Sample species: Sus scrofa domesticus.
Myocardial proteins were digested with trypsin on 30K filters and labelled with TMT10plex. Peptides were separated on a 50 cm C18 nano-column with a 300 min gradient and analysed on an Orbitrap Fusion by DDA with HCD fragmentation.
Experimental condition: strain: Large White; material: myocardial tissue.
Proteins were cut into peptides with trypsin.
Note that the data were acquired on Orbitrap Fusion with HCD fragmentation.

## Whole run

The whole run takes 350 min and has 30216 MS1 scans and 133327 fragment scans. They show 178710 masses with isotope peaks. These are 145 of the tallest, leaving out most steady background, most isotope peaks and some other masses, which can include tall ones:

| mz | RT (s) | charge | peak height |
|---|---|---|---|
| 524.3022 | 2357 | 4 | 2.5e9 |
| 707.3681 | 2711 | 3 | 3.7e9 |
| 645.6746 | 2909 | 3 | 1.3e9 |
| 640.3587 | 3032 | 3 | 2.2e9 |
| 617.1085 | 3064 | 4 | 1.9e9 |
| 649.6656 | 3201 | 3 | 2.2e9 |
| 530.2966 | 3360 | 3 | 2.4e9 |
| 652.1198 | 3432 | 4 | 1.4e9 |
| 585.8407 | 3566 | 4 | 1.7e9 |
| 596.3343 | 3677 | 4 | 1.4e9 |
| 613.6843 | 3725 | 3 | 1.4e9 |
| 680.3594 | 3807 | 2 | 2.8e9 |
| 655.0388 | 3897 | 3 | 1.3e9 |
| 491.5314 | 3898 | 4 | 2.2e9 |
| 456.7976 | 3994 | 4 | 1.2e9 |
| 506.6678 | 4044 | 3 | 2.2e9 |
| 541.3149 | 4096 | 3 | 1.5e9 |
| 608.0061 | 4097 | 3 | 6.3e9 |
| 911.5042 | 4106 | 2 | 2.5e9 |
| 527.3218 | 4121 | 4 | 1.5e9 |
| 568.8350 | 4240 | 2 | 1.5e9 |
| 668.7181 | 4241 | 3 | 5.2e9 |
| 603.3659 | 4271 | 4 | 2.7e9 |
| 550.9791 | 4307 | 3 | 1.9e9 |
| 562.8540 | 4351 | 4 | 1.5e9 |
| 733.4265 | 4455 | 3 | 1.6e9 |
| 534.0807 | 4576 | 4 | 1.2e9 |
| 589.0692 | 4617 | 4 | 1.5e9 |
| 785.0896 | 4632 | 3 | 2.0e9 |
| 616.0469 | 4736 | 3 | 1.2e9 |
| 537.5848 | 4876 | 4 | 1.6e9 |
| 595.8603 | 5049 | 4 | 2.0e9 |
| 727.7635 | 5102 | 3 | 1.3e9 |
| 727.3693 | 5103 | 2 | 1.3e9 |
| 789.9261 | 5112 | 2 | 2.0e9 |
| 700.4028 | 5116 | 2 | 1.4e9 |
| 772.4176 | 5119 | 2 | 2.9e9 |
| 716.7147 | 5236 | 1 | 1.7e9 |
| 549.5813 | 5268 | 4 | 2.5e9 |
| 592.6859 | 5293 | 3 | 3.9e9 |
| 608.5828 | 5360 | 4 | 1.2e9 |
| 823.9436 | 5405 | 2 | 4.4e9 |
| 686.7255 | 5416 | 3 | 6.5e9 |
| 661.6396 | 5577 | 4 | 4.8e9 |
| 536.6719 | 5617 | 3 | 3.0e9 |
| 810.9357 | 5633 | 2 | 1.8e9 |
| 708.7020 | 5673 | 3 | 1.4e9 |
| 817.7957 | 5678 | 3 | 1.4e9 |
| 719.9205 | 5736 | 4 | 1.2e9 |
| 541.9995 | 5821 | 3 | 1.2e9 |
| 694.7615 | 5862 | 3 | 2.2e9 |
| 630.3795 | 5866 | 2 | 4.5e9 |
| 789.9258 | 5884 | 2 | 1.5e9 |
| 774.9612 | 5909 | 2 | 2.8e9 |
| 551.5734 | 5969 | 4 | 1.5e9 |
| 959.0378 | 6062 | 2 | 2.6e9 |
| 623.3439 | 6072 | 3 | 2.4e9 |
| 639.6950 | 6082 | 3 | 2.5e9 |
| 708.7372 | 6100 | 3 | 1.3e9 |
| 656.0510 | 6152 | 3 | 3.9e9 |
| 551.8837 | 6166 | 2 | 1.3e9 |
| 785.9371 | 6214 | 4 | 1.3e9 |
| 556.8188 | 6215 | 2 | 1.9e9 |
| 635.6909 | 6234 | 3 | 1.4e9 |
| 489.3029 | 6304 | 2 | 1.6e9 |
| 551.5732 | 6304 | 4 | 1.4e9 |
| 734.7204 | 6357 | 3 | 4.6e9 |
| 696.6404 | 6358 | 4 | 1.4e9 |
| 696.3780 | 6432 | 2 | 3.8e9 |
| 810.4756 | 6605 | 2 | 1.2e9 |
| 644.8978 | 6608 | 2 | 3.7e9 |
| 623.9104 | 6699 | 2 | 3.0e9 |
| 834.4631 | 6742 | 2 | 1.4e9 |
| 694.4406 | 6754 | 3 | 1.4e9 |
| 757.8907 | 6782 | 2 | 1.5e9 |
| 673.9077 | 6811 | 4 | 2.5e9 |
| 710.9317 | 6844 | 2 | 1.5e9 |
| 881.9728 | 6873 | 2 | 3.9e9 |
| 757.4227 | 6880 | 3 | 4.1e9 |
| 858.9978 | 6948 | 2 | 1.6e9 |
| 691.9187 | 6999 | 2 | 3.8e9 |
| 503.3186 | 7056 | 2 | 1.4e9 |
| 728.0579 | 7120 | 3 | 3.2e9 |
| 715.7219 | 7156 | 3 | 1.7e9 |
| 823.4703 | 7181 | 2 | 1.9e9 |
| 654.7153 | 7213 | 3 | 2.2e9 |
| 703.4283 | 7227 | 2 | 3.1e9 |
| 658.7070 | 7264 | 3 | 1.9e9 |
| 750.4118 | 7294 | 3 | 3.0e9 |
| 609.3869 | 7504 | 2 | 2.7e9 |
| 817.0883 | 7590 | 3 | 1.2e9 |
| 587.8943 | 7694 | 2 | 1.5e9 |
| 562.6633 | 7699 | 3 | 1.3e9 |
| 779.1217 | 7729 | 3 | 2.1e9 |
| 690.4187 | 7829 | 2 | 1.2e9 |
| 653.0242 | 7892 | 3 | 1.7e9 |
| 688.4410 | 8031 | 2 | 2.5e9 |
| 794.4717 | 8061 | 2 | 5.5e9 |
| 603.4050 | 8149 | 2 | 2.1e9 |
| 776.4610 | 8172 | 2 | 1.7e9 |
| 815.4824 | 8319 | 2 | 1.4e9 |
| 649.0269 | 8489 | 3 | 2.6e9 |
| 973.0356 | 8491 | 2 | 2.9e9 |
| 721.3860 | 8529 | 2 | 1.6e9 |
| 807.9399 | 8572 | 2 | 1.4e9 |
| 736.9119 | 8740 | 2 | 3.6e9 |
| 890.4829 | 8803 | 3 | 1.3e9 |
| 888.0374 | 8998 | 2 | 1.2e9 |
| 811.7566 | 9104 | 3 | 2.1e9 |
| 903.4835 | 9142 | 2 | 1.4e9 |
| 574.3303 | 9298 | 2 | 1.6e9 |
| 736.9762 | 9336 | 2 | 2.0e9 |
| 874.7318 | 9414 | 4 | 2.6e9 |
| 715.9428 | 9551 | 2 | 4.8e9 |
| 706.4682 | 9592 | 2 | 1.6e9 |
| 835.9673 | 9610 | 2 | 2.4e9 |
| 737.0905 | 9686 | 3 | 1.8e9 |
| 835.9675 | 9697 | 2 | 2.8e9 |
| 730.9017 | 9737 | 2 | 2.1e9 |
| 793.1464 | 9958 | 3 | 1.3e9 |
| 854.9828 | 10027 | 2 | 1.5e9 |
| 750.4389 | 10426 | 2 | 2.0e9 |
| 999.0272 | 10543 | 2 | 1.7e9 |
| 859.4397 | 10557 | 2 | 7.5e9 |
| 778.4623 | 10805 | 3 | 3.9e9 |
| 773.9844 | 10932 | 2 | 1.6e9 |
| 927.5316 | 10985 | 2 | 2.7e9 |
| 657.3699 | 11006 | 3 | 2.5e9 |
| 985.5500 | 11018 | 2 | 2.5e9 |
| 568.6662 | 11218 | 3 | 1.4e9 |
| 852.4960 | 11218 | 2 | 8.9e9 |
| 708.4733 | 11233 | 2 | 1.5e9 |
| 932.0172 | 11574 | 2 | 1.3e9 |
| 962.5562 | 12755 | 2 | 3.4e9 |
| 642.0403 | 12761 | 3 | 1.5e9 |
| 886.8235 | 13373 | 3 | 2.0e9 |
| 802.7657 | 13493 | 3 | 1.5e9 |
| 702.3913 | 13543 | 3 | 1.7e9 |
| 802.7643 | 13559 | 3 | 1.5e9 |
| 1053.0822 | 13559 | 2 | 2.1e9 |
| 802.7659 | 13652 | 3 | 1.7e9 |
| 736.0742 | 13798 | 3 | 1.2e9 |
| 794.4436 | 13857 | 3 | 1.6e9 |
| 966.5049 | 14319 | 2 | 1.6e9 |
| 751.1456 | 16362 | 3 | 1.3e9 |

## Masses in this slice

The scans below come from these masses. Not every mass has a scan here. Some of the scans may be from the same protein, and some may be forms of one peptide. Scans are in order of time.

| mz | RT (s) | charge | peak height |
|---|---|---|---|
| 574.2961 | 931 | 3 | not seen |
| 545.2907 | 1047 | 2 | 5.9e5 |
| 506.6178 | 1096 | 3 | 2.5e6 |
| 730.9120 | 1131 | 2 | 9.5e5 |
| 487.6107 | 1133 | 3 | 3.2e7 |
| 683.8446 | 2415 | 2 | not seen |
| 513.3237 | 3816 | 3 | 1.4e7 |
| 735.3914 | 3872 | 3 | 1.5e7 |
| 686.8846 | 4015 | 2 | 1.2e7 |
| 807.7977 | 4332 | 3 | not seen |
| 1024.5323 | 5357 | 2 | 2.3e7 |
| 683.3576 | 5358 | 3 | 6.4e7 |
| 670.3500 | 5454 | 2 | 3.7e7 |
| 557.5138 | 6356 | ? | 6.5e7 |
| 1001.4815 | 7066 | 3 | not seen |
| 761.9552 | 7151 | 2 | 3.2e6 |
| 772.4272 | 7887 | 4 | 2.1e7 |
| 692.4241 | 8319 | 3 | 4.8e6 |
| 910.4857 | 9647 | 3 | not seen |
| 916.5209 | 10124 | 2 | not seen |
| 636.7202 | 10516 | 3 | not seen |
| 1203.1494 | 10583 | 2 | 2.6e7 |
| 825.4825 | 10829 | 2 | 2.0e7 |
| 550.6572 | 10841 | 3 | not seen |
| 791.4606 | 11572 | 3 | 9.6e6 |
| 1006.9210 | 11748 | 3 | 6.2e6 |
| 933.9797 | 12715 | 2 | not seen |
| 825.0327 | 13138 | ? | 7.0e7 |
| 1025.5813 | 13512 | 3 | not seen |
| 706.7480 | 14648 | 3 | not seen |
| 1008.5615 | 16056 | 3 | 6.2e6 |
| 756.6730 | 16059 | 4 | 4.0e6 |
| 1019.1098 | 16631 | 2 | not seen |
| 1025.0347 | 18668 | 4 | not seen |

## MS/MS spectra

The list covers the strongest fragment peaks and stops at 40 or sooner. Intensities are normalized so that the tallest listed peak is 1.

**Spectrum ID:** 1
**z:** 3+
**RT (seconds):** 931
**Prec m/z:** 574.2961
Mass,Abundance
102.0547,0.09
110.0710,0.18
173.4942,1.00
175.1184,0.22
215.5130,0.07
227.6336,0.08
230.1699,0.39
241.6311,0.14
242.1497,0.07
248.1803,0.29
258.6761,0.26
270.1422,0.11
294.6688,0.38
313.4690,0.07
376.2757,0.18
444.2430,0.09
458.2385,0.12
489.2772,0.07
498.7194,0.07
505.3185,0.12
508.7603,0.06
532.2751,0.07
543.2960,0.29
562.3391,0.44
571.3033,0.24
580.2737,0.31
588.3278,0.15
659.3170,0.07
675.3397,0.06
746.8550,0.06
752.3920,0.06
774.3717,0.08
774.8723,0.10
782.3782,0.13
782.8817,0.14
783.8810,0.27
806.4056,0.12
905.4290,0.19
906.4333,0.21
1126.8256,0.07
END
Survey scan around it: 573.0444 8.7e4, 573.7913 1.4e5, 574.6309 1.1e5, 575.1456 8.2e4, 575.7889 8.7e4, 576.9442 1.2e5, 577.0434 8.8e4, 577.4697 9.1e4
Peak assignments:
562.3391 y3
230.1699 whole tag
294.6688 b3^2
580.2737 b8^2
571.3033 b3-17
376.2757 y1
588.3278 b3
458.2385 b6^2
505.3185 y2
806.4056 y5
102.0547 Imm-E
Best match: (+229.16)-SRDPTEEDGEK(+229.16) 99%

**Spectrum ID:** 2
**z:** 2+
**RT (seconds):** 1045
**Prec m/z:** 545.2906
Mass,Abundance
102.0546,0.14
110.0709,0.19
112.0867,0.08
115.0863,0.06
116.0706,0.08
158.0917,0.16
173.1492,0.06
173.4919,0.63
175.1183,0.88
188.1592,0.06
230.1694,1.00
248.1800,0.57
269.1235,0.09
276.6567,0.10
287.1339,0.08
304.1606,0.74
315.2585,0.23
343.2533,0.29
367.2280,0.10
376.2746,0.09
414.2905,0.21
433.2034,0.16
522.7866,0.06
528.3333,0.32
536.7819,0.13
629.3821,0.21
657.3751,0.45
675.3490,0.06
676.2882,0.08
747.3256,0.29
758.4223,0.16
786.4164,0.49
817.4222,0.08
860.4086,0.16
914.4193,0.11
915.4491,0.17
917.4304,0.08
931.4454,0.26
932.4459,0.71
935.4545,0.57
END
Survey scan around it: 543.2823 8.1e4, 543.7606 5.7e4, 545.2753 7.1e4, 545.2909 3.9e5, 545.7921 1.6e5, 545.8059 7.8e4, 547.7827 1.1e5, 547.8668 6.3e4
Peak assignments:
230.1694 whole tag
175.1183 y1
304.1606 y2
786.4164 b5
657.3751 b4
528.3333 b3
747.3256 y6
343.2533 b1
315.2585 a1
414.2905 b2
629.3821 a4
158.0917 y1-17
433.2034 y3
758.4223 a5
102.0546 Imm-E
676.2882 y5
112.0867 Imm-R-17
287.1339 y2-17
Best match: (+229.16)-IANEEER 99%

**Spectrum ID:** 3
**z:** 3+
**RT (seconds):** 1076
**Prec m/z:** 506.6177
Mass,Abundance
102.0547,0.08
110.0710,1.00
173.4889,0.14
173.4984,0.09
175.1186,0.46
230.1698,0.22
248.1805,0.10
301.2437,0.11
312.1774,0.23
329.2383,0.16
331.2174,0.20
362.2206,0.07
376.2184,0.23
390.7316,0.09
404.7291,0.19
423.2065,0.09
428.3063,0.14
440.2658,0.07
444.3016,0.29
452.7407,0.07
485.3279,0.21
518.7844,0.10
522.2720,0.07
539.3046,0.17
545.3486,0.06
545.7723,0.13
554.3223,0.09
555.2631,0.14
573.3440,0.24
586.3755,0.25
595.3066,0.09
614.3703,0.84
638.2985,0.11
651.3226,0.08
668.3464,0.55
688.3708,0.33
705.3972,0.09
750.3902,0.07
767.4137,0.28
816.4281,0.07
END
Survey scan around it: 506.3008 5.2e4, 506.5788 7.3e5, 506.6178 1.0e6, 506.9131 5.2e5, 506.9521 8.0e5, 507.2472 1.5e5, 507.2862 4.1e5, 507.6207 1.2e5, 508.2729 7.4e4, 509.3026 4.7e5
Peak assignments:
110.0710 Imm-H
614.3703 b4
668.3464 y5
175.1186 y1
767.4137 y6
586.3755 a4
376.2184 b5^2
230.1698 whole tag
485.3279 b3
539.3046 y4
329.2383 b1
428.3063 b2
545.7723 y9^2
301.2437 a1
423.2065 y3-17
595.3066 y10^2
651.3226 y5-17
102.0547 Imm-E
522.2720 y4-17
750.3902 y6-17
452.7407 y7^2
Best match: (+229.16)-VVGEHVEVH(+57.02)AR 75%

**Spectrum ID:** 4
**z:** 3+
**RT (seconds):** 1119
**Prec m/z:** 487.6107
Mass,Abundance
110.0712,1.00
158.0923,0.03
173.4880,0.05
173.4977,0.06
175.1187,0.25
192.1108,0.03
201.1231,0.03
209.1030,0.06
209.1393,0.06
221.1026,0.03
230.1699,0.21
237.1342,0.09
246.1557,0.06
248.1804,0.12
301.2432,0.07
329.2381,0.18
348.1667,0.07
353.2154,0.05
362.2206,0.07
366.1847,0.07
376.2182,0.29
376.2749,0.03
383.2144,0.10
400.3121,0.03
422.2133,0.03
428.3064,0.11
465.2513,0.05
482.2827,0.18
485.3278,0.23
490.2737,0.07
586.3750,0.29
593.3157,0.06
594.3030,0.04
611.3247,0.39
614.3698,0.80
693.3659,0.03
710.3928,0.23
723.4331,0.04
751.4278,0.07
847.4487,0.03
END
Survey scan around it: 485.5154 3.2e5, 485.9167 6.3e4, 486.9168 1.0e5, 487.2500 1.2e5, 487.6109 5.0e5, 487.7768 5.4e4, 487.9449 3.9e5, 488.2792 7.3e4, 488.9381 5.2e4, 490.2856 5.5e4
Peak assignments:
110.0712 Imm-H
614.3698 b4
611.3247 y5
376.2182 b5^2
586.3750 a4
175.1187 y1
485.3278 b3
710.3928 y6
230.1699 whole tag
482.2827 y4
329.2381 b1
428.3064 b2
383.2144 y3
237.1342 HV internal
366.1847 y3-17
301.2432 a1
490.2737 b7^2
751.4278 b5
209.1030 HA internal
209.1393 HV-28 internal
246.1557 y2
593.3157 y5-18
465.2513 y4-17
723.4331 a5
594.3030 y5-17
158.0923 y1-17
192.1108 y3^2
693.3659 y6-17
400.3121 a2
847.4487 y7
Best match: (+229.16)-VVGEHVEVHAR 99%

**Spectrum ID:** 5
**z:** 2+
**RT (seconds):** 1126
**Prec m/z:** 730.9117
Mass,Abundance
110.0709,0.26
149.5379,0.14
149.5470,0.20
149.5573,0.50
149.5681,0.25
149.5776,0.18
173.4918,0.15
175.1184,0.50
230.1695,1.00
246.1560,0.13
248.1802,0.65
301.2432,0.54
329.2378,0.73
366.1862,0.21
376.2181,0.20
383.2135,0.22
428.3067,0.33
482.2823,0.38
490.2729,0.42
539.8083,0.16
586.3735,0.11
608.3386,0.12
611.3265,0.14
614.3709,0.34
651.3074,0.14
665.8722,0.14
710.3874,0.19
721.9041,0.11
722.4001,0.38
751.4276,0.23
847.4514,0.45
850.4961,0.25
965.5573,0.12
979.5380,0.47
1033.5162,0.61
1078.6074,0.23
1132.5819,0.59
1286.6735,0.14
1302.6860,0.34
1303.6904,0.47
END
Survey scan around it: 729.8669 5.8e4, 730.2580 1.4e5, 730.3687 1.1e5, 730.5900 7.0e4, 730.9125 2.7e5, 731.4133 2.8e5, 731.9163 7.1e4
Same neutral mass as scan 4, in a different charge state and at about the same time. Shared peaks include scan 4's b7^2, y1, y2, y3, y4, y5, y6 and y7.
Peak assignments:
230.1695 whole tag
329.2378 b1
1033.5162 y9
1132.5819 y10
301.2432 a1
175.1184 y1
979.5380 b7
847.4514 y7
490.2729 b7^2
722.4001 precursor-17^2
482.2823 y4
614.3709 b4
428.3067 b2
110.0709 Imm-H
850.4961 b6
1078.6074 b8
751.4276 b5
383.2135 y3
366.1862 y3-17
376.2181 b5^2
710.3874 y6
539.8083 b8^2
611.3265 y5
246.1560 y2
608.3386 b9^2
586.3735 a4
721.9041 precursor-18^2
Best match: (+229.16)-VVGEHVEVHAR 99%

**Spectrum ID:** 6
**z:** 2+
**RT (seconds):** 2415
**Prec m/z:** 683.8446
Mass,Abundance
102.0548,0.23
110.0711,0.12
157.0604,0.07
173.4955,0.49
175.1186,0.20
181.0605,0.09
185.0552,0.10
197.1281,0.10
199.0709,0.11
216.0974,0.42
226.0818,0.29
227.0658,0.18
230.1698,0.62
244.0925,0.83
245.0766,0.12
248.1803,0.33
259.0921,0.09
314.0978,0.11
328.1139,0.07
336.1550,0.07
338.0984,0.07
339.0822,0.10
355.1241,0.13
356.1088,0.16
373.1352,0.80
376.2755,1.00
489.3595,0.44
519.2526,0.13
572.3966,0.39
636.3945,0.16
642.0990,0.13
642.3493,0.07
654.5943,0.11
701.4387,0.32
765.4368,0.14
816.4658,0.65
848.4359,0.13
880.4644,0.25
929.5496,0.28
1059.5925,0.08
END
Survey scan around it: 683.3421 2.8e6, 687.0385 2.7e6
Peak assignments:
230.1698 whole tag
102.0548 Imm-E
175.1186 y1
519.2526 y4
848.4359 b5
Best match: (+229.16)-EFQVDETNR 90%

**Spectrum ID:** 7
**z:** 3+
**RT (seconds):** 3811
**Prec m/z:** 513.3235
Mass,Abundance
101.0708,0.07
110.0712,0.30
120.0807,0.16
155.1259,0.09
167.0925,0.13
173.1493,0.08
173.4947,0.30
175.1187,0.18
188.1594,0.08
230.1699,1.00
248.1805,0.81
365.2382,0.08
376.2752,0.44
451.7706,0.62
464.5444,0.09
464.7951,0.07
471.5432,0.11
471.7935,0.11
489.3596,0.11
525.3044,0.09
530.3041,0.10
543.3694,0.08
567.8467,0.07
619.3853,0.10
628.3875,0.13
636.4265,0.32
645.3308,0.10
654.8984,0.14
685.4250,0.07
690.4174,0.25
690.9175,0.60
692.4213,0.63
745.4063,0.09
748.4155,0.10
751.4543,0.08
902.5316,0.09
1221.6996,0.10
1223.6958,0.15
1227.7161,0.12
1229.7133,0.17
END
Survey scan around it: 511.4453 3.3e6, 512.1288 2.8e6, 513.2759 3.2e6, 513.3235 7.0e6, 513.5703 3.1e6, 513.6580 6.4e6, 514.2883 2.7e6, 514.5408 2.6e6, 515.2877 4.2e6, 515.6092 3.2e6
Peak assignments:
230.1699 whole tag
451.7706 b4^2
376.2752 y1
636.4265 y3
120.0807 Imm-F
489.3596 y2
619.3853 y6^2
525.3044 b5^2
902.5316 b4
751.4543 y4
Best match: (+229.16)-AK(+229.16)EDFLK(+229.16) 99%

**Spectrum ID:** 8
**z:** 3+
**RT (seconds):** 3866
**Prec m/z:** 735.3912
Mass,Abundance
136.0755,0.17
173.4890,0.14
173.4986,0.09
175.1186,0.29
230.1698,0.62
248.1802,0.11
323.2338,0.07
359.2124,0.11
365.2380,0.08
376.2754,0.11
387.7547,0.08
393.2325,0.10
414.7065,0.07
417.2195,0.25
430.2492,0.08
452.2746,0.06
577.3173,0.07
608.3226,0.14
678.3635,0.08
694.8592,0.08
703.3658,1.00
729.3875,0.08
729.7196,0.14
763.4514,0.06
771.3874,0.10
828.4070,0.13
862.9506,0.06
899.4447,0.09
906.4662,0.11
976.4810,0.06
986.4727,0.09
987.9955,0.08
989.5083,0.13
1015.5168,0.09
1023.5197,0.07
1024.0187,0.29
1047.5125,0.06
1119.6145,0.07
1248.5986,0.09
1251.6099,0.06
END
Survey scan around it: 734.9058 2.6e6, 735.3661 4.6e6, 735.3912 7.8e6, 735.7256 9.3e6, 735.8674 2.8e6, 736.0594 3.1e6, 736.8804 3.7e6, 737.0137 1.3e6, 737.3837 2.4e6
Peak assignments:
230.1698 whole tag
175.1186 y1
136.0755 Imm-Y
608.3226 b4
729.7196 precursor-17^3
828.4070 b6
906.4662 y15^2
393.2325 b1
771.3874 b5
986.4727 b8
1015.5168 b15^2
899.4447 b7
387.7547 y4^2
729.3875 precursor-18^3
365.2380 a1
323.2338 y3^2
1119.6145 y7
452.2746 y5^2
862.9506 y14^2
Best match: (+229.16)-YSGAYGASVSEEELK(+229.16)R 99%

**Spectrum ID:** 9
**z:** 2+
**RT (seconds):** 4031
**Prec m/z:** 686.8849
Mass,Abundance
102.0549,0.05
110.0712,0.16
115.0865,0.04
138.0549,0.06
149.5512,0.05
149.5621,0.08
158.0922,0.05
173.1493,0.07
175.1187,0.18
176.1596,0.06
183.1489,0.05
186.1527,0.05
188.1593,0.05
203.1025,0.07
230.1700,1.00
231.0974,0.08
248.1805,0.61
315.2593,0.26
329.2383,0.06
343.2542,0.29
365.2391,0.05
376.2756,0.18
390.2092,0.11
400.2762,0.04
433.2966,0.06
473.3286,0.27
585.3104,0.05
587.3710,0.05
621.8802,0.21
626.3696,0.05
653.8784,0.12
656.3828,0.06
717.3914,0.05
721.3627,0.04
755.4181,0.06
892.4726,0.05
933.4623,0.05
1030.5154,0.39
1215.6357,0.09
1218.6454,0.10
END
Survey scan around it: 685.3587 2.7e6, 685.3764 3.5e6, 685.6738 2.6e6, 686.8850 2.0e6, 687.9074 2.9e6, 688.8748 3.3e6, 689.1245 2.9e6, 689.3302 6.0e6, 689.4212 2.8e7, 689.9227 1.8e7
Peak assignments:
230.1700 whole tag
1030.5154 y10
343.2542 b1
315.2593 a1
175.1187 y1
390.2092 y4
656.3828 b4
717.3914 y7
102.0549 Imm-E
933.4623 y9
158.0922 y1-17
Best match: (+229.16)-LPSEVVEGSAR 99%

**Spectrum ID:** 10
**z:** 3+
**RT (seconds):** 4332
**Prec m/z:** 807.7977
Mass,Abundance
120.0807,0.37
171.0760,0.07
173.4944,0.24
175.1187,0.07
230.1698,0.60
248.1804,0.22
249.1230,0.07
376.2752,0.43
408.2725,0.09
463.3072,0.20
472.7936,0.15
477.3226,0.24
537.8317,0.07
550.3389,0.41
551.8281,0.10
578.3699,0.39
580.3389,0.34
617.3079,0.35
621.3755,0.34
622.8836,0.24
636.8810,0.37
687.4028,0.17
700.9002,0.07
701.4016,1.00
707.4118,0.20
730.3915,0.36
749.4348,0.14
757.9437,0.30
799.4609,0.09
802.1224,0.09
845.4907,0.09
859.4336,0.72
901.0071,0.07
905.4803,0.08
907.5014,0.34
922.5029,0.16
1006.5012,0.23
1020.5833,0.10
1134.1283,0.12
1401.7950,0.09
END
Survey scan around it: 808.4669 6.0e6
Peak assignments:
701.4016 b9^2
230.1698 whole tag
376.2752 y1
550.3389 y3
636.8810 b8^2
621.3755 y4
580.3389 b7^2
907.5014 y7
757.9437 b10^2
463.3072 y2
472.7936 b4^2
749.4348 y5
1020.5833 y8
551.8281 b6^2
1401.7950 b9
799.4609 b11-18^2
802.1224 precursor-17^3
408.2725 b3^2
901.0071 b13^2
Best match: (+229.16)-VK(+229.16)EEGTGLELTGQASSK(+229.16) 99%
Likely co-fragmented peptide: (+229.16)-SENGLEFTSSGSANTETTK(+229.16) (3+, m/z 806.74): y2 477.3226, y3 578.3699, b4 617.3079, y4 707.4118, b5 730.3915, b6 859.4336, y6 922.5029, b7 1006.5012

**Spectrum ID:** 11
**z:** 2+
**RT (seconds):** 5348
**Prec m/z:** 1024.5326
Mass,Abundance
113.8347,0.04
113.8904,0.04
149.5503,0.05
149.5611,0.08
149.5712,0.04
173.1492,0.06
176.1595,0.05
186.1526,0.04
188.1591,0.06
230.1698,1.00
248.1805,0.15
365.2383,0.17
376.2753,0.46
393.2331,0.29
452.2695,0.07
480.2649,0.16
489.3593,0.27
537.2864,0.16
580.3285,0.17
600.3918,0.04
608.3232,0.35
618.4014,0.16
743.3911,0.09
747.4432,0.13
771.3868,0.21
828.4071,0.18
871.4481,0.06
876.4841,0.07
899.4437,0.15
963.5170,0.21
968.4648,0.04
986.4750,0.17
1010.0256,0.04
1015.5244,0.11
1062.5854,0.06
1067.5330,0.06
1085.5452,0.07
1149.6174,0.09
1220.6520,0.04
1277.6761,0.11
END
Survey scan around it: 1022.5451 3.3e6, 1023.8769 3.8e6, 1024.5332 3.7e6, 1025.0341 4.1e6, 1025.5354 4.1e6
Relative to scan 8, this peptide measures about 156.10 Da lighter. Shared peaks include that scan's b1, b4, b5, b6, b7 and b8. Moved by the same mass: scan 8's y7 to 963.5170 (y6 here).
Peak assignments:
230.1698 whole tag
376.2753 y1
608.3232 b4
393.2331 b1
489.3593 y2
963.5170 y6
771.3868 b5
828.4071 b6
580.3285 a4
365.2383 a1
986.4750 b8
618.4014 y3
537.2864 b3
480.2649 b2
899.4437 b7
747.4432 y4
1015.5244 precursor-18^2
1277.6761 y10
743.3911 a5
1149.6174 y8
876.4841 y5
1085.5452 b9
452.2695 a2
871.4481 a7
1067.5330 b9-18
1062.5854 y7
600.3918 y3-18
968.4648 b8-18
1220.6520 y9
Best match: (+229.16)-YSGAYGASVSEEELK(+229.16) 99%

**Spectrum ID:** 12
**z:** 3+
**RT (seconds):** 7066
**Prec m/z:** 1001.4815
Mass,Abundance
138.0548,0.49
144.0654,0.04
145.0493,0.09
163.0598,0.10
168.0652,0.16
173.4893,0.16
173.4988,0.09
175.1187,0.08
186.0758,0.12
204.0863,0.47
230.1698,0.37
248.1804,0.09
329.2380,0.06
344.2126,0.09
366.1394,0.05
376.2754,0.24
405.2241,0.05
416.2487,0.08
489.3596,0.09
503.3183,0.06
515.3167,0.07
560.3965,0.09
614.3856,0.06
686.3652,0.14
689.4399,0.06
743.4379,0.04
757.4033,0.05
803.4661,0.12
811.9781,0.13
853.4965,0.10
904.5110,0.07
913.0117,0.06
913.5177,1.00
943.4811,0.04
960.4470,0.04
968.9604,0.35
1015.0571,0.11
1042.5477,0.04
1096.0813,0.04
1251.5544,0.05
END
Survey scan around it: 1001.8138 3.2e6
Peak assignments:
913.5177 Y1^2
138.0548 oxonium HexNAc fragment
204.0863 oxonium HexNAc
230.1698 whole tag
376.2754 y1
168.0652 oxonium HexNAc-2H2O
811.9781 Y0^2
186.0758 oxonium HexNAc-H2O
1015.0571 Y2^2
489.3596 y2
560.3965 y3
329.2380 b1
689.4399 y4
366.1394 oxonium HexHexNAc
1096.0813 Y3^2
144.0654 oxonium HexNAc fragment
Best match: (+229.16)-VN(+1378.48)FTATAEALK(+229.16) picked at isotope +1 90%

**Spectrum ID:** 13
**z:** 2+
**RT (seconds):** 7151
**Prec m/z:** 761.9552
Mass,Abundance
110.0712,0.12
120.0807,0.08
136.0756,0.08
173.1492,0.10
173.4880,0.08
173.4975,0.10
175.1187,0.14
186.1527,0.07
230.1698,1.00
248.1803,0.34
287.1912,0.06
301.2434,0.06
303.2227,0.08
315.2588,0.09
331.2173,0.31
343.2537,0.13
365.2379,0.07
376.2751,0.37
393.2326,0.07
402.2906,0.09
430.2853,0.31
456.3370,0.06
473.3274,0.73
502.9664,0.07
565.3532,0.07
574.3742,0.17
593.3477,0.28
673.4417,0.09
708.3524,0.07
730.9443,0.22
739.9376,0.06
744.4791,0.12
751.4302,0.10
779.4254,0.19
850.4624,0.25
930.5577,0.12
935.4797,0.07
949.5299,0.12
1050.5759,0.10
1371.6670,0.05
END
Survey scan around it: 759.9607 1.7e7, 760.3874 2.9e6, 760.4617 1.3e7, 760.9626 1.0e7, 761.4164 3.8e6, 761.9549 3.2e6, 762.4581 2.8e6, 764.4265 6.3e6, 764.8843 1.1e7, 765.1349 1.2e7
Peak assignments:
230.1698 whole tag
473.3274 y2
376.2751 y1
331.2173 b1
430.2853 b2
593.3477 b3
850.4624 b5
779.4254 b4
574.3742 y3
744.4791 y5
930.5577 y6
949.5299 b6
751.4302 a4
1050.5759 b7
402.2906 a2
673.4417 y4
136.0756 Imm-Y
303.2227 a1
565.3532 a3
Best match: (+229.16)-TVYWAVTPK(+229.16) 99%

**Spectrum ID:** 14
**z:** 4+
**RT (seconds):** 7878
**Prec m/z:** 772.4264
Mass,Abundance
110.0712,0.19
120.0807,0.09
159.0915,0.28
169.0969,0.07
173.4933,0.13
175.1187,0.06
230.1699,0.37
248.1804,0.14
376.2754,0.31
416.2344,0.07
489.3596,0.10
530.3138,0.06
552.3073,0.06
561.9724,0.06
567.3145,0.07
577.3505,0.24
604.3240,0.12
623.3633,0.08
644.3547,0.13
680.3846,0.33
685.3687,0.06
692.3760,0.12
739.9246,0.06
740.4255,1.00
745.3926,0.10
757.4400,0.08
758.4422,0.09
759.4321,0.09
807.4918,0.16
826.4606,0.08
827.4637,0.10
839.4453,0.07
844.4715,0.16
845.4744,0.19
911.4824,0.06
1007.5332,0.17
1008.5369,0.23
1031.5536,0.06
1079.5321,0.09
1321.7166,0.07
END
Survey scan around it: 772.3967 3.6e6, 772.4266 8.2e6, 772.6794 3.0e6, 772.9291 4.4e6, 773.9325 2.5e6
Peak assignments:
230.1699 whole tag
680.3846 b8^2
376.2754 y1
159.0915 Imm-W
110.0712 Imm-H
807.4918 y5
604.3240 b11^3
489.3596 y2
120.0807 Imm-F
623.3633 b7^2
Best match: (+229.16)-K(+229.16)VNESTQNWHQLENIGNFIK(+229.16) 90%

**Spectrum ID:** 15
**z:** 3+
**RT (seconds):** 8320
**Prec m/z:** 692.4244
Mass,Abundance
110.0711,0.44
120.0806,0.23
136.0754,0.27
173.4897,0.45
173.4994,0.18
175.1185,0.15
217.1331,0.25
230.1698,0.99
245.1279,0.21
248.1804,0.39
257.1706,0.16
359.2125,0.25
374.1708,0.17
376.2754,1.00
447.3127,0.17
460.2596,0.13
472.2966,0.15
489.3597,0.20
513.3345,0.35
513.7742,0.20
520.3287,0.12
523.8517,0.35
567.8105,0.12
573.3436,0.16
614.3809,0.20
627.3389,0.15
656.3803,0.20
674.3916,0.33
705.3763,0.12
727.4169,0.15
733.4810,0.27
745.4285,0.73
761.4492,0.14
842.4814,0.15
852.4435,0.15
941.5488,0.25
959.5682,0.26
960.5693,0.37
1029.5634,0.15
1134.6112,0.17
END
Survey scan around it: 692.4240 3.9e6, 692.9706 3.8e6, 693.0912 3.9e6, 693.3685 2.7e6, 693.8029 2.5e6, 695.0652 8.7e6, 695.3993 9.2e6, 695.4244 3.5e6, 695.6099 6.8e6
Peak assignments:
376.2754 y1
230.1698 whole tag
523.8517 y5^2
359.2125 b1
489.3597 y2
472.2966 b2
1029.5634 b7
Best match: (+229.16)-ELLESLDK(+229.16)EAIK(+229.16) 90%

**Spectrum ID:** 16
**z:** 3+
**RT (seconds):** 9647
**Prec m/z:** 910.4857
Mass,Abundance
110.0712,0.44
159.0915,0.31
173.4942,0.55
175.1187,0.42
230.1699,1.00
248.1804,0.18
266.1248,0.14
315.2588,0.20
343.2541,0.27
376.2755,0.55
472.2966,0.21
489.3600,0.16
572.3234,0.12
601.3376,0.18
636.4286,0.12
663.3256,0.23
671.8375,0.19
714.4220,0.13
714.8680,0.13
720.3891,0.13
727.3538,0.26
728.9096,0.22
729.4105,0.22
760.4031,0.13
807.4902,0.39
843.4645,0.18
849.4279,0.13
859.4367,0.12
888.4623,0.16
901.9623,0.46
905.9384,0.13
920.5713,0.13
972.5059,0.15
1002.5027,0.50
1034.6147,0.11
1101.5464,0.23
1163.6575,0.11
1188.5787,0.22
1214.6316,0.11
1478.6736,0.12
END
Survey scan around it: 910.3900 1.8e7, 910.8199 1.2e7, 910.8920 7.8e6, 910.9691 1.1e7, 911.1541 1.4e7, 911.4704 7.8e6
Relative to scan 14, this peptide measures about 357.24 Da lighter. Recurring here: that scan's y1, y2 and y5.
Peak assignments:
230.1699 whole tag
376.2755 y1
1002.5027 b7
110.0712 Imm-H
807.4902 y5
159.0915 Imm-W
727.3538 b10^2
663.3256 b9^2
1188.5787 b8
888.4623 b6
489.3600 y2
266.1248 HQ internal
760.4031 b5
920.5713 y6
572.3234 b3
636.4286 y3
1034.6147 y7
1163.6575 y8
Best match: (+229.16)-VNESTQNWHQLENIGNFIK(+229.16) 99%

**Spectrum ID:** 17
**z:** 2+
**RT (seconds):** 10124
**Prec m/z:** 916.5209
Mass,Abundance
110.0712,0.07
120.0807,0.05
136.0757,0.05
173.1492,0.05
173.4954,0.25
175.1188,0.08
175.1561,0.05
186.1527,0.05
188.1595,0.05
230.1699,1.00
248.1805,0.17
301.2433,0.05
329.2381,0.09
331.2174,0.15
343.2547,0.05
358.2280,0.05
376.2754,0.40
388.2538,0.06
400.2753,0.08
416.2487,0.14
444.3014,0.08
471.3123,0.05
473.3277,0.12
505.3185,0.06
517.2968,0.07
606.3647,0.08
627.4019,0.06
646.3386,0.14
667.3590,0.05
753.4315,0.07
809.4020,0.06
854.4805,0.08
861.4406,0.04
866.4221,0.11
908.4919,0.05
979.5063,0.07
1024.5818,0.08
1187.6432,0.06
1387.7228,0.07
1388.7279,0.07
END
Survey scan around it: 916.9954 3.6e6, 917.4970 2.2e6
Peak assignments:
230.1699 whole tag
376.2754 y1
329.2381 b1
400.2753 b2
627.4019 b5
301.2433 a1
471.3123 b3
Best match: (+229.16)-VAAGVLC(+57.02)ELAQDK(+229.16) 90%
Likely co-fragmented peptide: (+229.16)-WTEYGLTFTEK(+229.16) (2+, m/z 917.00): y2 505.3185, b2 517.2968, y3 606.3647, b3 646.3386, y4 753.4315, b4 809.4020, y5 854.4805, b5 866.4221, b6 979.5063, y7 1024.5818, y8 1187.6432

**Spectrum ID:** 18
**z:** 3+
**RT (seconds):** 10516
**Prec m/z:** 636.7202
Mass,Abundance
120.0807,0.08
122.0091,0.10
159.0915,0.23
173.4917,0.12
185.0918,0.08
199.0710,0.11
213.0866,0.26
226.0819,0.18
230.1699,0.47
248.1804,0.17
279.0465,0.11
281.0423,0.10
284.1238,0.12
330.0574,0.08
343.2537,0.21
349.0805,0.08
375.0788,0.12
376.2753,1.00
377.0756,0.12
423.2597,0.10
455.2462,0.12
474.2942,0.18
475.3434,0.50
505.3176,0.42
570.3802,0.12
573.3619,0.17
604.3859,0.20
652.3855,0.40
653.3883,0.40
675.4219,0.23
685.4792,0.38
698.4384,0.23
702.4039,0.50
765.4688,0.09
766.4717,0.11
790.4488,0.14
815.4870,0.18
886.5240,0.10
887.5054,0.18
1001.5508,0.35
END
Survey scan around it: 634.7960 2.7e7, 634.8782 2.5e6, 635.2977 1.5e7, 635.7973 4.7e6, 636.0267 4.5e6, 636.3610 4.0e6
Peak assignments:
376.2753 y1
475.3434 y2
230.1699 whole tag
685.4792 y4
698.4384 b4
159.0915 Imm-W
343.2537 b1
570.3802 b3
Best match: (+229.16)-LLNQPNQWPLVK(+229.16) 99%

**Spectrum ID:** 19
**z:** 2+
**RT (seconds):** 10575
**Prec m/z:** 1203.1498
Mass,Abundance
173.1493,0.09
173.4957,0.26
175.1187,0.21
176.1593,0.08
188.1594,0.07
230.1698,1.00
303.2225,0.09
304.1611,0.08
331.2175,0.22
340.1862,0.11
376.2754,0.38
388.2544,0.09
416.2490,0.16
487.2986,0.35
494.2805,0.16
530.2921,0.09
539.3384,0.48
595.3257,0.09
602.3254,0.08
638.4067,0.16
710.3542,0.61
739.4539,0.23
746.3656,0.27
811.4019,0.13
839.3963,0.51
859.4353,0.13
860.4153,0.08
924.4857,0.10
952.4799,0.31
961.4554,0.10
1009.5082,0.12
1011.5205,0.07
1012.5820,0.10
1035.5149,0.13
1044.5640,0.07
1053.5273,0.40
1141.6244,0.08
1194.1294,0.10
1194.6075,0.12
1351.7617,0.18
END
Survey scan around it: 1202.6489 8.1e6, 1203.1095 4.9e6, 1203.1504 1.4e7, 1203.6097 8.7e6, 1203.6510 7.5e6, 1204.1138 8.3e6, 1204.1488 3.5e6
Peak assignments: none made
Best match: not identified
Several fragments fit a peptide of similar m/z: (+229.16)-TYTDELTPIESSVTVYK(+229.16) (2+, m/z 1202.65): y1 376.2754, b2 494.2805, y2 539.3384, b3 595.3257, y3 638.4067, b4 710.3542, y4 739.4539, b5 839.3963, b6 952.4799, y7 1012.5820, b7 1053.5273, y8 1141.6244, y10 1351.7617

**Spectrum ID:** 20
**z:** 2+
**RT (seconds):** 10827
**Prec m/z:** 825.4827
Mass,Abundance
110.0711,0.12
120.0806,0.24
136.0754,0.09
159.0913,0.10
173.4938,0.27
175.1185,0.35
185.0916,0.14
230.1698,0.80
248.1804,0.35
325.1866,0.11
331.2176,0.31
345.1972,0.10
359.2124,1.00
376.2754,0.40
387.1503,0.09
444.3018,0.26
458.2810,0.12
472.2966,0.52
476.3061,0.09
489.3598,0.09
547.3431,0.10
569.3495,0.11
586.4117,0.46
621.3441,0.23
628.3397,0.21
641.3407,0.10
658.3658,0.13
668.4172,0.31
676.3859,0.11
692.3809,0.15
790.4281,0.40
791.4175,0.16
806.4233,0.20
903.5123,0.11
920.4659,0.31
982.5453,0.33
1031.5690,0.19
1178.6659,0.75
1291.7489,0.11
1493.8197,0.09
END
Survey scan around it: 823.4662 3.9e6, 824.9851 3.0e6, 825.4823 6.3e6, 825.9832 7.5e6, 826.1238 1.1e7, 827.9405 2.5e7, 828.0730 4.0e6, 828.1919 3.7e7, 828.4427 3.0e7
Peak assignments:
359.2124 b1
230.1698 whole tag
1178.6659 y10
472.2966 b2
175.1185 y1
982.5453 y8
331.2176 a1
668.4172 b4
444.3018 a2
185.0916 PS internal
658.3658 y5
1291.7489 y11
569.3495 b3
325.1866 PVQ internal
159.0913 Imm-W
641.3407 y5-17
Best match: (+229.16)-EIPVPVQPSWLR 99%

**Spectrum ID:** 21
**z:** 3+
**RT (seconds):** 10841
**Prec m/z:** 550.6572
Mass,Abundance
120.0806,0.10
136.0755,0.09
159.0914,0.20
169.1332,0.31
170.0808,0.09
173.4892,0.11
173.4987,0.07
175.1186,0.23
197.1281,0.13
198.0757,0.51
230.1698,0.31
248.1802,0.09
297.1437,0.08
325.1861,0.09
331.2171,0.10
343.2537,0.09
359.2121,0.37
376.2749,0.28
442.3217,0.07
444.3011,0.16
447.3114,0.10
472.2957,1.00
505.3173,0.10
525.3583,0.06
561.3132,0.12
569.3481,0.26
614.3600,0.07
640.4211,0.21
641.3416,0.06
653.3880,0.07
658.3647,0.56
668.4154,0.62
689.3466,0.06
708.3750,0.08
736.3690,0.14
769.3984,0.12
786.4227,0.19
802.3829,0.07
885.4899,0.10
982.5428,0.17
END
Same neutral mass as scan 20, at another charge and at about the same time. The peaks in common include scan 20's b1, b2, b3, b4, y1, y5 and y8.
Peak assignments:
472.2957 b2
668.4154 b4
658.3647 y5
359.2121 b1
230.1698 whole tag
169.1332 PV-28 internal
569.3481 b3
175.1186 y1
640.4211 a4
159.0914 Imm-W
786.4227 y6
982.5428 y8
444.3011 a2
197.1281 PV internal
561.3132 y4
769.3984 y6-17
885.4899 y7
331.2171 a1
325.1861 PVQ internal
641.3416 y5-17
Best match: (+229.16)-EIPVPVQPSWLR 99%

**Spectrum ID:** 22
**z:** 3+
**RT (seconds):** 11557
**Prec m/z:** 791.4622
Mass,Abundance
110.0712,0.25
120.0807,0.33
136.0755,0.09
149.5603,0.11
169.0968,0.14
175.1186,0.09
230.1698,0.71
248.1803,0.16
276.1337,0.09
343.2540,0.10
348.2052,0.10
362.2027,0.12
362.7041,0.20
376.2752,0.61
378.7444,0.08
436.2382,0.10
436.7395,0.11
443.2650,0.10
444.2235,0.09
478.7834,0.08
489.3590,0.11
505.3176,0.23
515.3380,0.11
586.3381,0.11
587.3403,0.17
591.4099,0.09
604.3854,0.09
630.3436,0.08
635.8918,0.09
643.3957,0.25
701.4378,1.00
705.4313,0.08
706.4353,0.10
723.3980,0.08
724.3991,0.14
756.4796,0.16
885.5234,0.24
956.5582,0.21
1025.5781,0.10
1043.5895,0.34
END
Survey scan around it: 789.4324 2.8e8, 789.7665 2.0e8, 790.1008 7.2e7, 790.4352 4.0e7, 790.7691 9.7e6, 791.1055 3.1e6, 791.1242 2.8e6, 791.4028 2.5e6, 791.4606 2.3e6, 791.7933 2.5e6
Peak assignments:
701.4378 y4
230.1698 whole tag
376.2752 y1
1043.5895 b8
120.0807 Imm-F
643.3957 b4
885.5234 b6
505.3176 y2
956.5582 b7
756.4796 b5
169.0968 PA internal
515.3380 b3
1025.5781 b8-18
604.3854 y3
444.2235 PAFQ internal
276.1337 FQ internal
Best match: (+229.16)-VSVQLEASPAFQAIPVEK(+229.16) picked at isotope +1 99%

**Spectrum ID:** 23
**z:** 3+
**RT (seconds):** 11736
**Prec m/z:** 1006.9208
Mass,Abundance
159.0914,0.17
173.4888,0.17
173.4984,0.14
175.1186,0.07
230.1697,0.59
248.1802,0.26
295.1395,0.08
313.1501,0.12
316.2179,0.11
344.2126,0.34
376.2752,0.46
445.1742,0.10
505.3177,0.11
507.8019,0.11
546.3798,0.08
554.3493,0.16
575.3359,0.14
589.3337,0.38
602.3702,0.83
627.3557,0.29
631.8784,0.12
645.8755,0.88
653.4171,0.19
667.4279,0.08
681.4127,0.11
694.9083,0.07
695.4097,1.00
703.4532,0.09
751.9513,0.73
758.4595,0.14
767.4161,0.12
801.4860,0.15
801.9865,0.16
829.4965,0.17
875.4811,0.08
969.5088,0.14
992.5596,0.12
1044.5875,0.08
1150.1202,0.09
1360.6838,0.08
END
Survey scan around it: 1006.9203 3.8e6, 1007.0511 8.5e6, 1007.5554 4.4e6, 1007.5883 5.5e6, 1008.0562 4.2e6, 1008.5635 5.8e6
Peak assignments:
695.4097 b8^2
645.8755 b7^2
602.3702 y3
751.9513 b9^2
230.1697 whole tag
376.2752 y1
589.3337 b6^2
829.4965 y6
801.9865 b10^2 isotope
801.4860 b10^2
758.4595 y5
313.1501 PSQ internal
992.5596 y7
507.8019 b5^2
505.3177 y2
295.1395 PSQ-18 internal
Best match: (+229.16)-DSK(+229.16)PQYLVLVPSQLYAGVPEK(+229.16) 99%

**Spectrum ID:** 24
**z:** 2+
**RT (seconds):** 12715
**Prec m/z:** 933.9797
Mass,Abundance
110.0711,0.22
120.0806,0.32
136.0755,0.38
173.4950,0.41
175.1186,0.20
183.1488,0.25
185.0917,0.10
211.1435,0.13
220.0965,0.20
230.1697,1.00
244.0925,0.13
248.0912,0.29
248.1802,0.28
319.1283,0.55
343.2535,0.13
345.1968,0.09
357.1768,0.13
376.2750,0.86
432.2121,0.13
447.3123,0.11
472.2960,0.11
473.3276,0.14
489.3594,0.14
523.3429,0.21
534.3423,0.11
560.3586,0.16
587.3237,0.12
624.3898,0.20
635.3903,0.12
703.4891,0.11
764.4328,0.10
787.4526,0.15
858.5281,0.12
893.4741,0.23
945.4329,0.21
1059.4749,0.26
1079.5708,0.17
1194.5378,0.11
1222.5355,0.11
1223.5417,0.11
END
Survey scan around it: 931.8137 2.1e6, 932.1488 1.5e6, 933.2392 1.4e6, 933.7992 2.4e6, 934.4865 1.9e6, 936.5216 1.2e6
Peak assignments: none made
Best match: unidentified

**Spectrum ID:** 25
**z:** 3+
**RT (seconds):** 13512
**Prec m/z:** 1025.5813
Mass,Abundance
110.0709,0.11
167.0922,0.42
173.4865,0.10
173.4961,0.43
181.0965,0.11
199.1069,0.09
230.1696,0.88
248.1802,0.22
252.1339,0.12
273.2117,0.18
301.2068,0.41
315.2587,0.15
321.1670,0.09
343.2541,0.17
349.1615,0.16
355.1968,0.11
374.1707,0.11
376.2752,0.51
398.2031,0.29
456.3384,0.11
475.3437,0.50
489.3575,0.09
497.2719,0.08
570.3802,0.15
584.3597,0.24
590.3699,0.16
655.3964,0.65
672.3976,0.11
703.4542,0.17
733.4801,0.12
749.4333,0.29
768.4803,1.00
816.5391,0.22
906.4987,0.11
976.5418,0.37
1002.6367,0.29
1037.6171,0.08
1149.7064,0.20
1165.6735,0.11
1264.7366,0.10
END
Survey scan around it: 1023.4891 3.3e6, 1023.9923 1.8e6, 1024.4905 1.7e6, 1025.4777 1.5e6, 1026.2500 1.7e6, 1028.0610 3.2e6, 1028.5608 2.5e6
Peak assignments:
768.4803 b6
230.1696 whole tag
655.3964 b5
376.2752 y1
475.3437 y2
301.2068 b1
398.2031 PTAQ internal
749.4333 y11^2
1002.6367 y7
584.3597 b4
816.5391 y5
1149.7064 y8
273.2117 a1
703.4542 y4
590.3699 y3
349.1615 PGH(+57.02) internal
1165.6735 b10
672.3976 y9^2
110.0709 Imm-H
181.0965 PT-18 internal
355.1968 PSVA internal
1264.7366 b11
199.1069 PT internal
1037.6171 b9
497.2719 PTAQV internal
Best match: (+229.16)-APSVALPTAQVPTDPGH(+57.02)FSVLLDVK(+229.16) 75%

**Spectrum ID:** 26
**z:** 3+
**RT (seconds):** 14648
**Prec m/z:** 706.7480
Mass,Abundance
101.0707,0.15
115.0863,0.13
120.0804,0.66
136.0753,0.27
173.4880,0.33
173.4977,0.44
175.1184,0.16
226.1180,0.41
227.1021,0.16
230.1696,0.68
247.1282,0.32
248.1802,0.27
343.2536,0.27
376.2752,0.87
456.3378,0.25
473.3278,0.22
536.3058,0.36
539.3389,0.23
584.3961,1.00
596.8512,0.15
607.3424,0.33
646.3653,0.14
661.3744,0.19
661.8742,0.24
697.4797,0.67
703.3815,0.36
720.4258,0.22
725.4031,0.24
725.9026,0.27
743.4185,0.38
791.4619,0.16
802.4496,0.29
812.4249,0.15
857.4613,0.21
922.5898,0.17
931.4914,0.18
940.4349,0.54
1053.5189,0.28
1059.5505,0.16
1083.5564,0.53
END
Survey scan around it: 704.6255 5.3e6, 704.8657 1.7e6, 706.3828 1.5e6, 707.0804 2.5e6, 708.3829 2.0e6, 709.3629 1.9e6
Peak assignments:
584.3961 b3
230.1696 whole tag
697.4797 b4
120.0804 Imm-F
1083.5564 y9
743.4185 y6
343.2536 b1
456.3378 b2
857.4613 y7
922.5898 b6
175.1184 y1
101.0707 Imm-Q
646.3653 y5
Best match: (+229.16)-LIQIPQLPENPPNFLR 99%

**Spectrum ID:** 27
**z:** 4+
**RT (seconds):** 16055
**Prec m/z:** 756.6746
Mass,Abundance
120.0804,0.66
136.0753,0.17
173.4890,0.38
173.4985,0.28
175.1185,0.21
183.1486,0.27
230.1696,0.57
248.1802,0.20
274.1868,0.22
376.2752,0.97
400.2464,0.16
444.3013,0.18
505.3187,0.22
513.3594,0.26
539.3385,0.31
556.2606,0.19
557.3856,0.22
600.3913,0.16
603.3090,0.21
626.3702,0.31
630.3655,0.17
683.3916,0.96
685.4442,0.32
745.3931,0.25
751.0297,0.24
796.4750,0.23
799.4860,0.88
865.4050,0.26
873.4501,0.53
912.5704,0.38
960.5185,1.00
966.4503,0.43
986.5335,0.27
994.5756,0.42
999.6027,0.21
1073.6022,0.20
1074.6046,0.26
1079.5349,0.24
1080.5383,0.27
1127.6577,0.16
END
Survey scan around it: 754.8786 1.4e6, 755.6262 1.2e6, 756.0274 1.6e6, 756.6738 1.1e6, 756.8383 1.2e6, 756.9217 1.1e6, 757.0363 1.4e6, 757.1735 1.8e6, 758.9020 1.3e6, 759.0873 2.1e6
Peak assignments:
376.2752 y1
683.3916 y4
799.4860 b6
120.0804 Imm-F
230.1696 whole tag
994.5756 y7
912.5704 b7
685.4442 b4
626.3702 y3
539.3385 y2
796.4750 y5
557.3856 b3
999.6027 b8
556.2606 PLSEE internal
444.3013 b2
136.0753 Imm-Y
1127.6577 b9
Best match: (+229.16)-LTLQGGLSQLSFPLSEEPTLGSYK(+229.16) 99%

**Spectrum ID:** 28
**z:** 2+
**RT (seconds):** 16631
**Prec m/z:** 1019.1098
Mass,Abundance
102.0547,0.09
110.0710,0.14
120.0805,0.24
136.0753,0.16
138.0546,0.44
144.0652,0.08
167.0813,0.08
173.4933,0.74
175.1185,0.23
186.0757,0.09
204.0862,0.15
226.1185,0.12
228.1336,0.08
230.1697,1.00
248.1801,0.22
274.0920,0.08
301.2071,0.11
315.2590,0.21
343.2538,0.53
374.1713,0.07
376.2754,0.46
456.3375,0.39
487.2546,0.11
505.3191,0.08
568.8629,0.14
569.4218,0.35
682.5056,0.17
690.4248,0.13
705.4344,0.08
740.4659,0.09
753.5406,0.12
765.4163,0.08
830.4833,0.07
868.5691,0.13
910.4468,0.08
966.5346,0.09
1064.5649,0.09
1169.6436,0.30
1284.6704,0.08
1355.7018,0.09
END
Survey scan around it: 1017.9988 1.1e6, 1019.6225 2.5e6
Peak assignments:
230.1697 whole tag
343.2538 b1
456.3375 b2
569.4218 b3
1169.6436 y11
175.1185 y1
315.2590 a1
682.5056 b4
868.5691 b6
753.5406 b5
1355.7018 y13
1284.6704 y12
830.4833 y7
Best match: (+229.16)-LIILAN(+0.98)GGPQALVQIMR 99%

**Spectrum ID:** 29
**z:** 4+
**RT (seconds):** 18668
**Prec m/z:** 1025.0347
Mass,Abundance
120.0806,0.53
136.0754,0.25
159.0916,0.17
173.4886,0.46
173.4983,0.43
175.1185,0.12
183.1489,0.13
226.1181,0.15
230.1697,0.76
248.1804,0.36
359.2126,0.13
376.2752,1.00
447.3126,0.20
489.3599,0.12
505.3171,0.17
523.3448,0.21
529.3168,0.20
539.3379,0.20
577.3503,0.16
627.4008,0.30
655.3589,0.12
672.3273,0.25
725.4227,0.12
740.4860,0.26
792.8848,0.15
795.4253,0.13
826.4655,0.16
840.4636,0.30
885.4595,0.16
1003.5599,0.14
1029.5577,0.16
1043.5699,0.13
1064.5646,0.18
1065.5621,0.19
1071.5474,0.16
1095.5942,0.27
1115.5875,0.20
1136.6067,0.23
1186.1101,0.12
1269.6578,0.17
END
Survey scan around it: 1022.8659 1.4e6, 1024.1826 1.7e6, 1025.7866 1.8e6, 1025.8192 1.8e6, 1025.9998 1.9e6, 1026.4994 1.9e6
Peak assignments:
230.1697 whole tag
627.4008 b5
1095.5942 y9
740.4860 b6
1269.6578 y11
885.4595 y7
1029.5577 b8
175.1185 y1
Best match: (+229.16)-VAAGVLC(+57.02)ELAQDK(+229.16)EAADAIDAEGASSPLMELLHSR picked at isotope +1 60%

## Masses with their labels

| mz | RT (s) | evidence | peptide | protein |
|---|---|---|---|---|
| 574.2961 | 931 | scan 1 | (+229.16)-SRDPTEEDGEK(+229.16) | Pregnancy zone protein-like (A0A8D1ADU4) |
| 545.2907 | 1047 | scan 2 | (+229.16)-IANEEER | CHCHD3 |
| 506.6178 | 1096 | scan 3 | (+229.16)-VVGEHVEVH(+57.02)AR (uncertain) | HSPB6, if the peptide is right |
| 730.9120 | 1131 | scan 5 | (+229.16)-VVGEHVEVHAR | HSPB6 |
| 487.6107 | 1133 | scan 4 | (+229.16)-VVGEHVEVHAR | HSPB6 |
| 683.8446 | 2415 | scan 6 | (+229.16)-EFQVDETNR | Pregnancy zone protein-like (A0A8D1ADU4) |
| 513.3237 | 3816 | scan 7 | (+229.16)-AK(+229.16)EDFLK(+229.16) | PRKACA (or a close relative) |
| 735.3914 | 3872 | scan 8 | (+229.16)-YSGAYGASVSEEELK(+229.16)R | CHCHD3 |
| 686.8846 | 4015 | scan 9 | (+229.16)-LPSEVVEGSAR | Pregnancy zone protein-like (A0A8D1ADU4) |
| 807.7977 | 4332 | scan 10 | (+229.16)-VK(+229.16)EEGTGLELTGQASSK(+229.16) | Pregnancy zone protein-like (A0A8D1ADU4) |
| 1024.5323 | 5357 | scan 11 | (+229.16)-YSGAYGASVSEEELK(+229.16) | CHCHD3 |
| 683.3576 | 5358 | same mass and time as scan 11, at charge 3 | (+229.16)-YSGAYGASVSEEELK(+229.16) | CHCHD3 |
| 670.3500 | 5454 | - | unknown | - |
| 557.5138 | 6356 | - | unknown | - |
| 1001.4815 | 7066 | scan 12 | (+229.16)-VN(+1378.48)FTATAEALK(+229.16) picked at isotope +1 | Pregnancy zone protein-like (A0A8D1ADU4) |
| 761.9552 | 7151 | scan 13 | (+229.16)-TVYWAVTPK(+229.16) | Pregnancy zone protein-like (A0A8D1ADU4) |
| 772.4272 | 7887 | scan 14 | (+229.16)-K(+229.16)VNESTQNWHQLENIGNFIK(+229.16) | CNN1 |
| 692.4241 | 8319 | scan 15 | (+229.16)-ELLESLDK(+229.16)EAIK(+229.16) | Pregnancy zone protein-like (A0A8D1ADU4) |
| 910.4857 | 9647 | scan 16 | (+229.16)-VNESTQNWHQLENIGNFIK(+229.16) | CNN1 |
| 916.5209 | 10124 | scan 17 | (+229.16)-VAAGVLC(+57.02)ELAQDK(+229.16) | Jup |
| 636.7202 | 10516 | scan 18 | (+229.16)-LLNQPNQWPLVK(+229.16) | Jup |
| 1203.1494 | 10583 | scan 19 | unknown | - |
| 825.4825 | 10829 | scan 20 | (+229.16)-EIPVPVQPSWLR | HSPB6 |
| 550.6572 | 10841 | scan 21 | (+229.16)-EIPVPVQPSWLR | HSPB6 |
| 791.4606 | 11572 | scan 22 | (+229.16)-VSVQLEASPAFQAIPVEK(+229.16) picked at isotope +1 | Pregnancy zone protein-like (A0A8D1ADU4) |
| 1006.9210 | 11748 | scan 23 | (+229.16)-DSK(+229.16)PQYLVLVPSQLYAGVPEK(+229.16) | Pregnancy zone protein-like (A0A8D1ADU4) |
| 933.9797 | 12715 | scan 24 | unknown | - |
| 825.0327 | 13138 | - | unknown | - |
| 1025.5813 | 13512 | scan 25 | (+229.16)-APSVALPTAQVPTDPGH(+57.02)FSVLLDVK(+229.16) (uncertain) | HSPB6, if the peptide is right |
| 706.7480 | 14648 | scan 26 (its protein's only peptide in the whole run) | (+229.16)-LIQIPQLPENPPNFLR | HIP1 (rests on one peptide) |
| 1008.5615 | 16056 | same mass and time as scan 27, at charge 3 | (+229.16)-LTLQGGLSQLSFPLSEEPTLGSYK(+229.16) | Pregnancy zone protein-like (A0A8D1ADU4) |
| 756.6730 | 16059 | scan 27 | (+229.16)-LTLQGGLSQLSFPLSEEPTLGSYK(+229.16) | Pregnancy zone protein-like (A0A8D1ADU4) |
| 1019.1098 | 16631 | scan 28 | (+229.16)-LIILAN(+0.98)GGPQALVQIMR | Jup |
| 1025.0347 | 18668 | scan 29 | (+229.16)-VAAGVLC(+57.02)ELAQDK(+229.16)EAADAIDAEGASSPLMELLHSR picked at isotope +1 (uncertain) | Jup, if the peptide is right |

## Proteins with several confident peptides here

- Scans 1, 6, 9, 10, 12, 13, 15, 22, 23 and 27: 10 peptides of Pregnancy zone protein-like (A0A8D1ADU4). These scans cover residues 25-45, 178-201, 324-340, 629-639, 839-856, 870-878, 883-893, 950-960, 1179-1190 and 1302-1310 of its 1490 residues.
- Scans 2, 8 and 11: 3 peptides of Coiled-coil-helix-coiled-coil-helix domain containing 3 (CHCHD3, A0A8D1M9Z1). These scans cover residues 49-64 and 111-117 of its 416 residues.
- Scans 4, 5, 20 and 21: 2 peptides of Heat shock protein beta-6 (HSPB6, A0A4X1TIY7). These scans cover residues 2-13 and 92-102 of its 163 residues. Scans 3 and 25 may belong here too.
- Scans 14 and 16: 2 peptides of Calponin-1 (CNN1, Q08092). These scans cover residues 74-93 of its 297 residues.
- Scans 17, 18 and 28: 3 peptides of Junction plakoglobin (Jup, Q8WNW3). These scans cover residues 304-320, 488-499 and 603-615 of its 745 residues. Scan 29 may belong here too.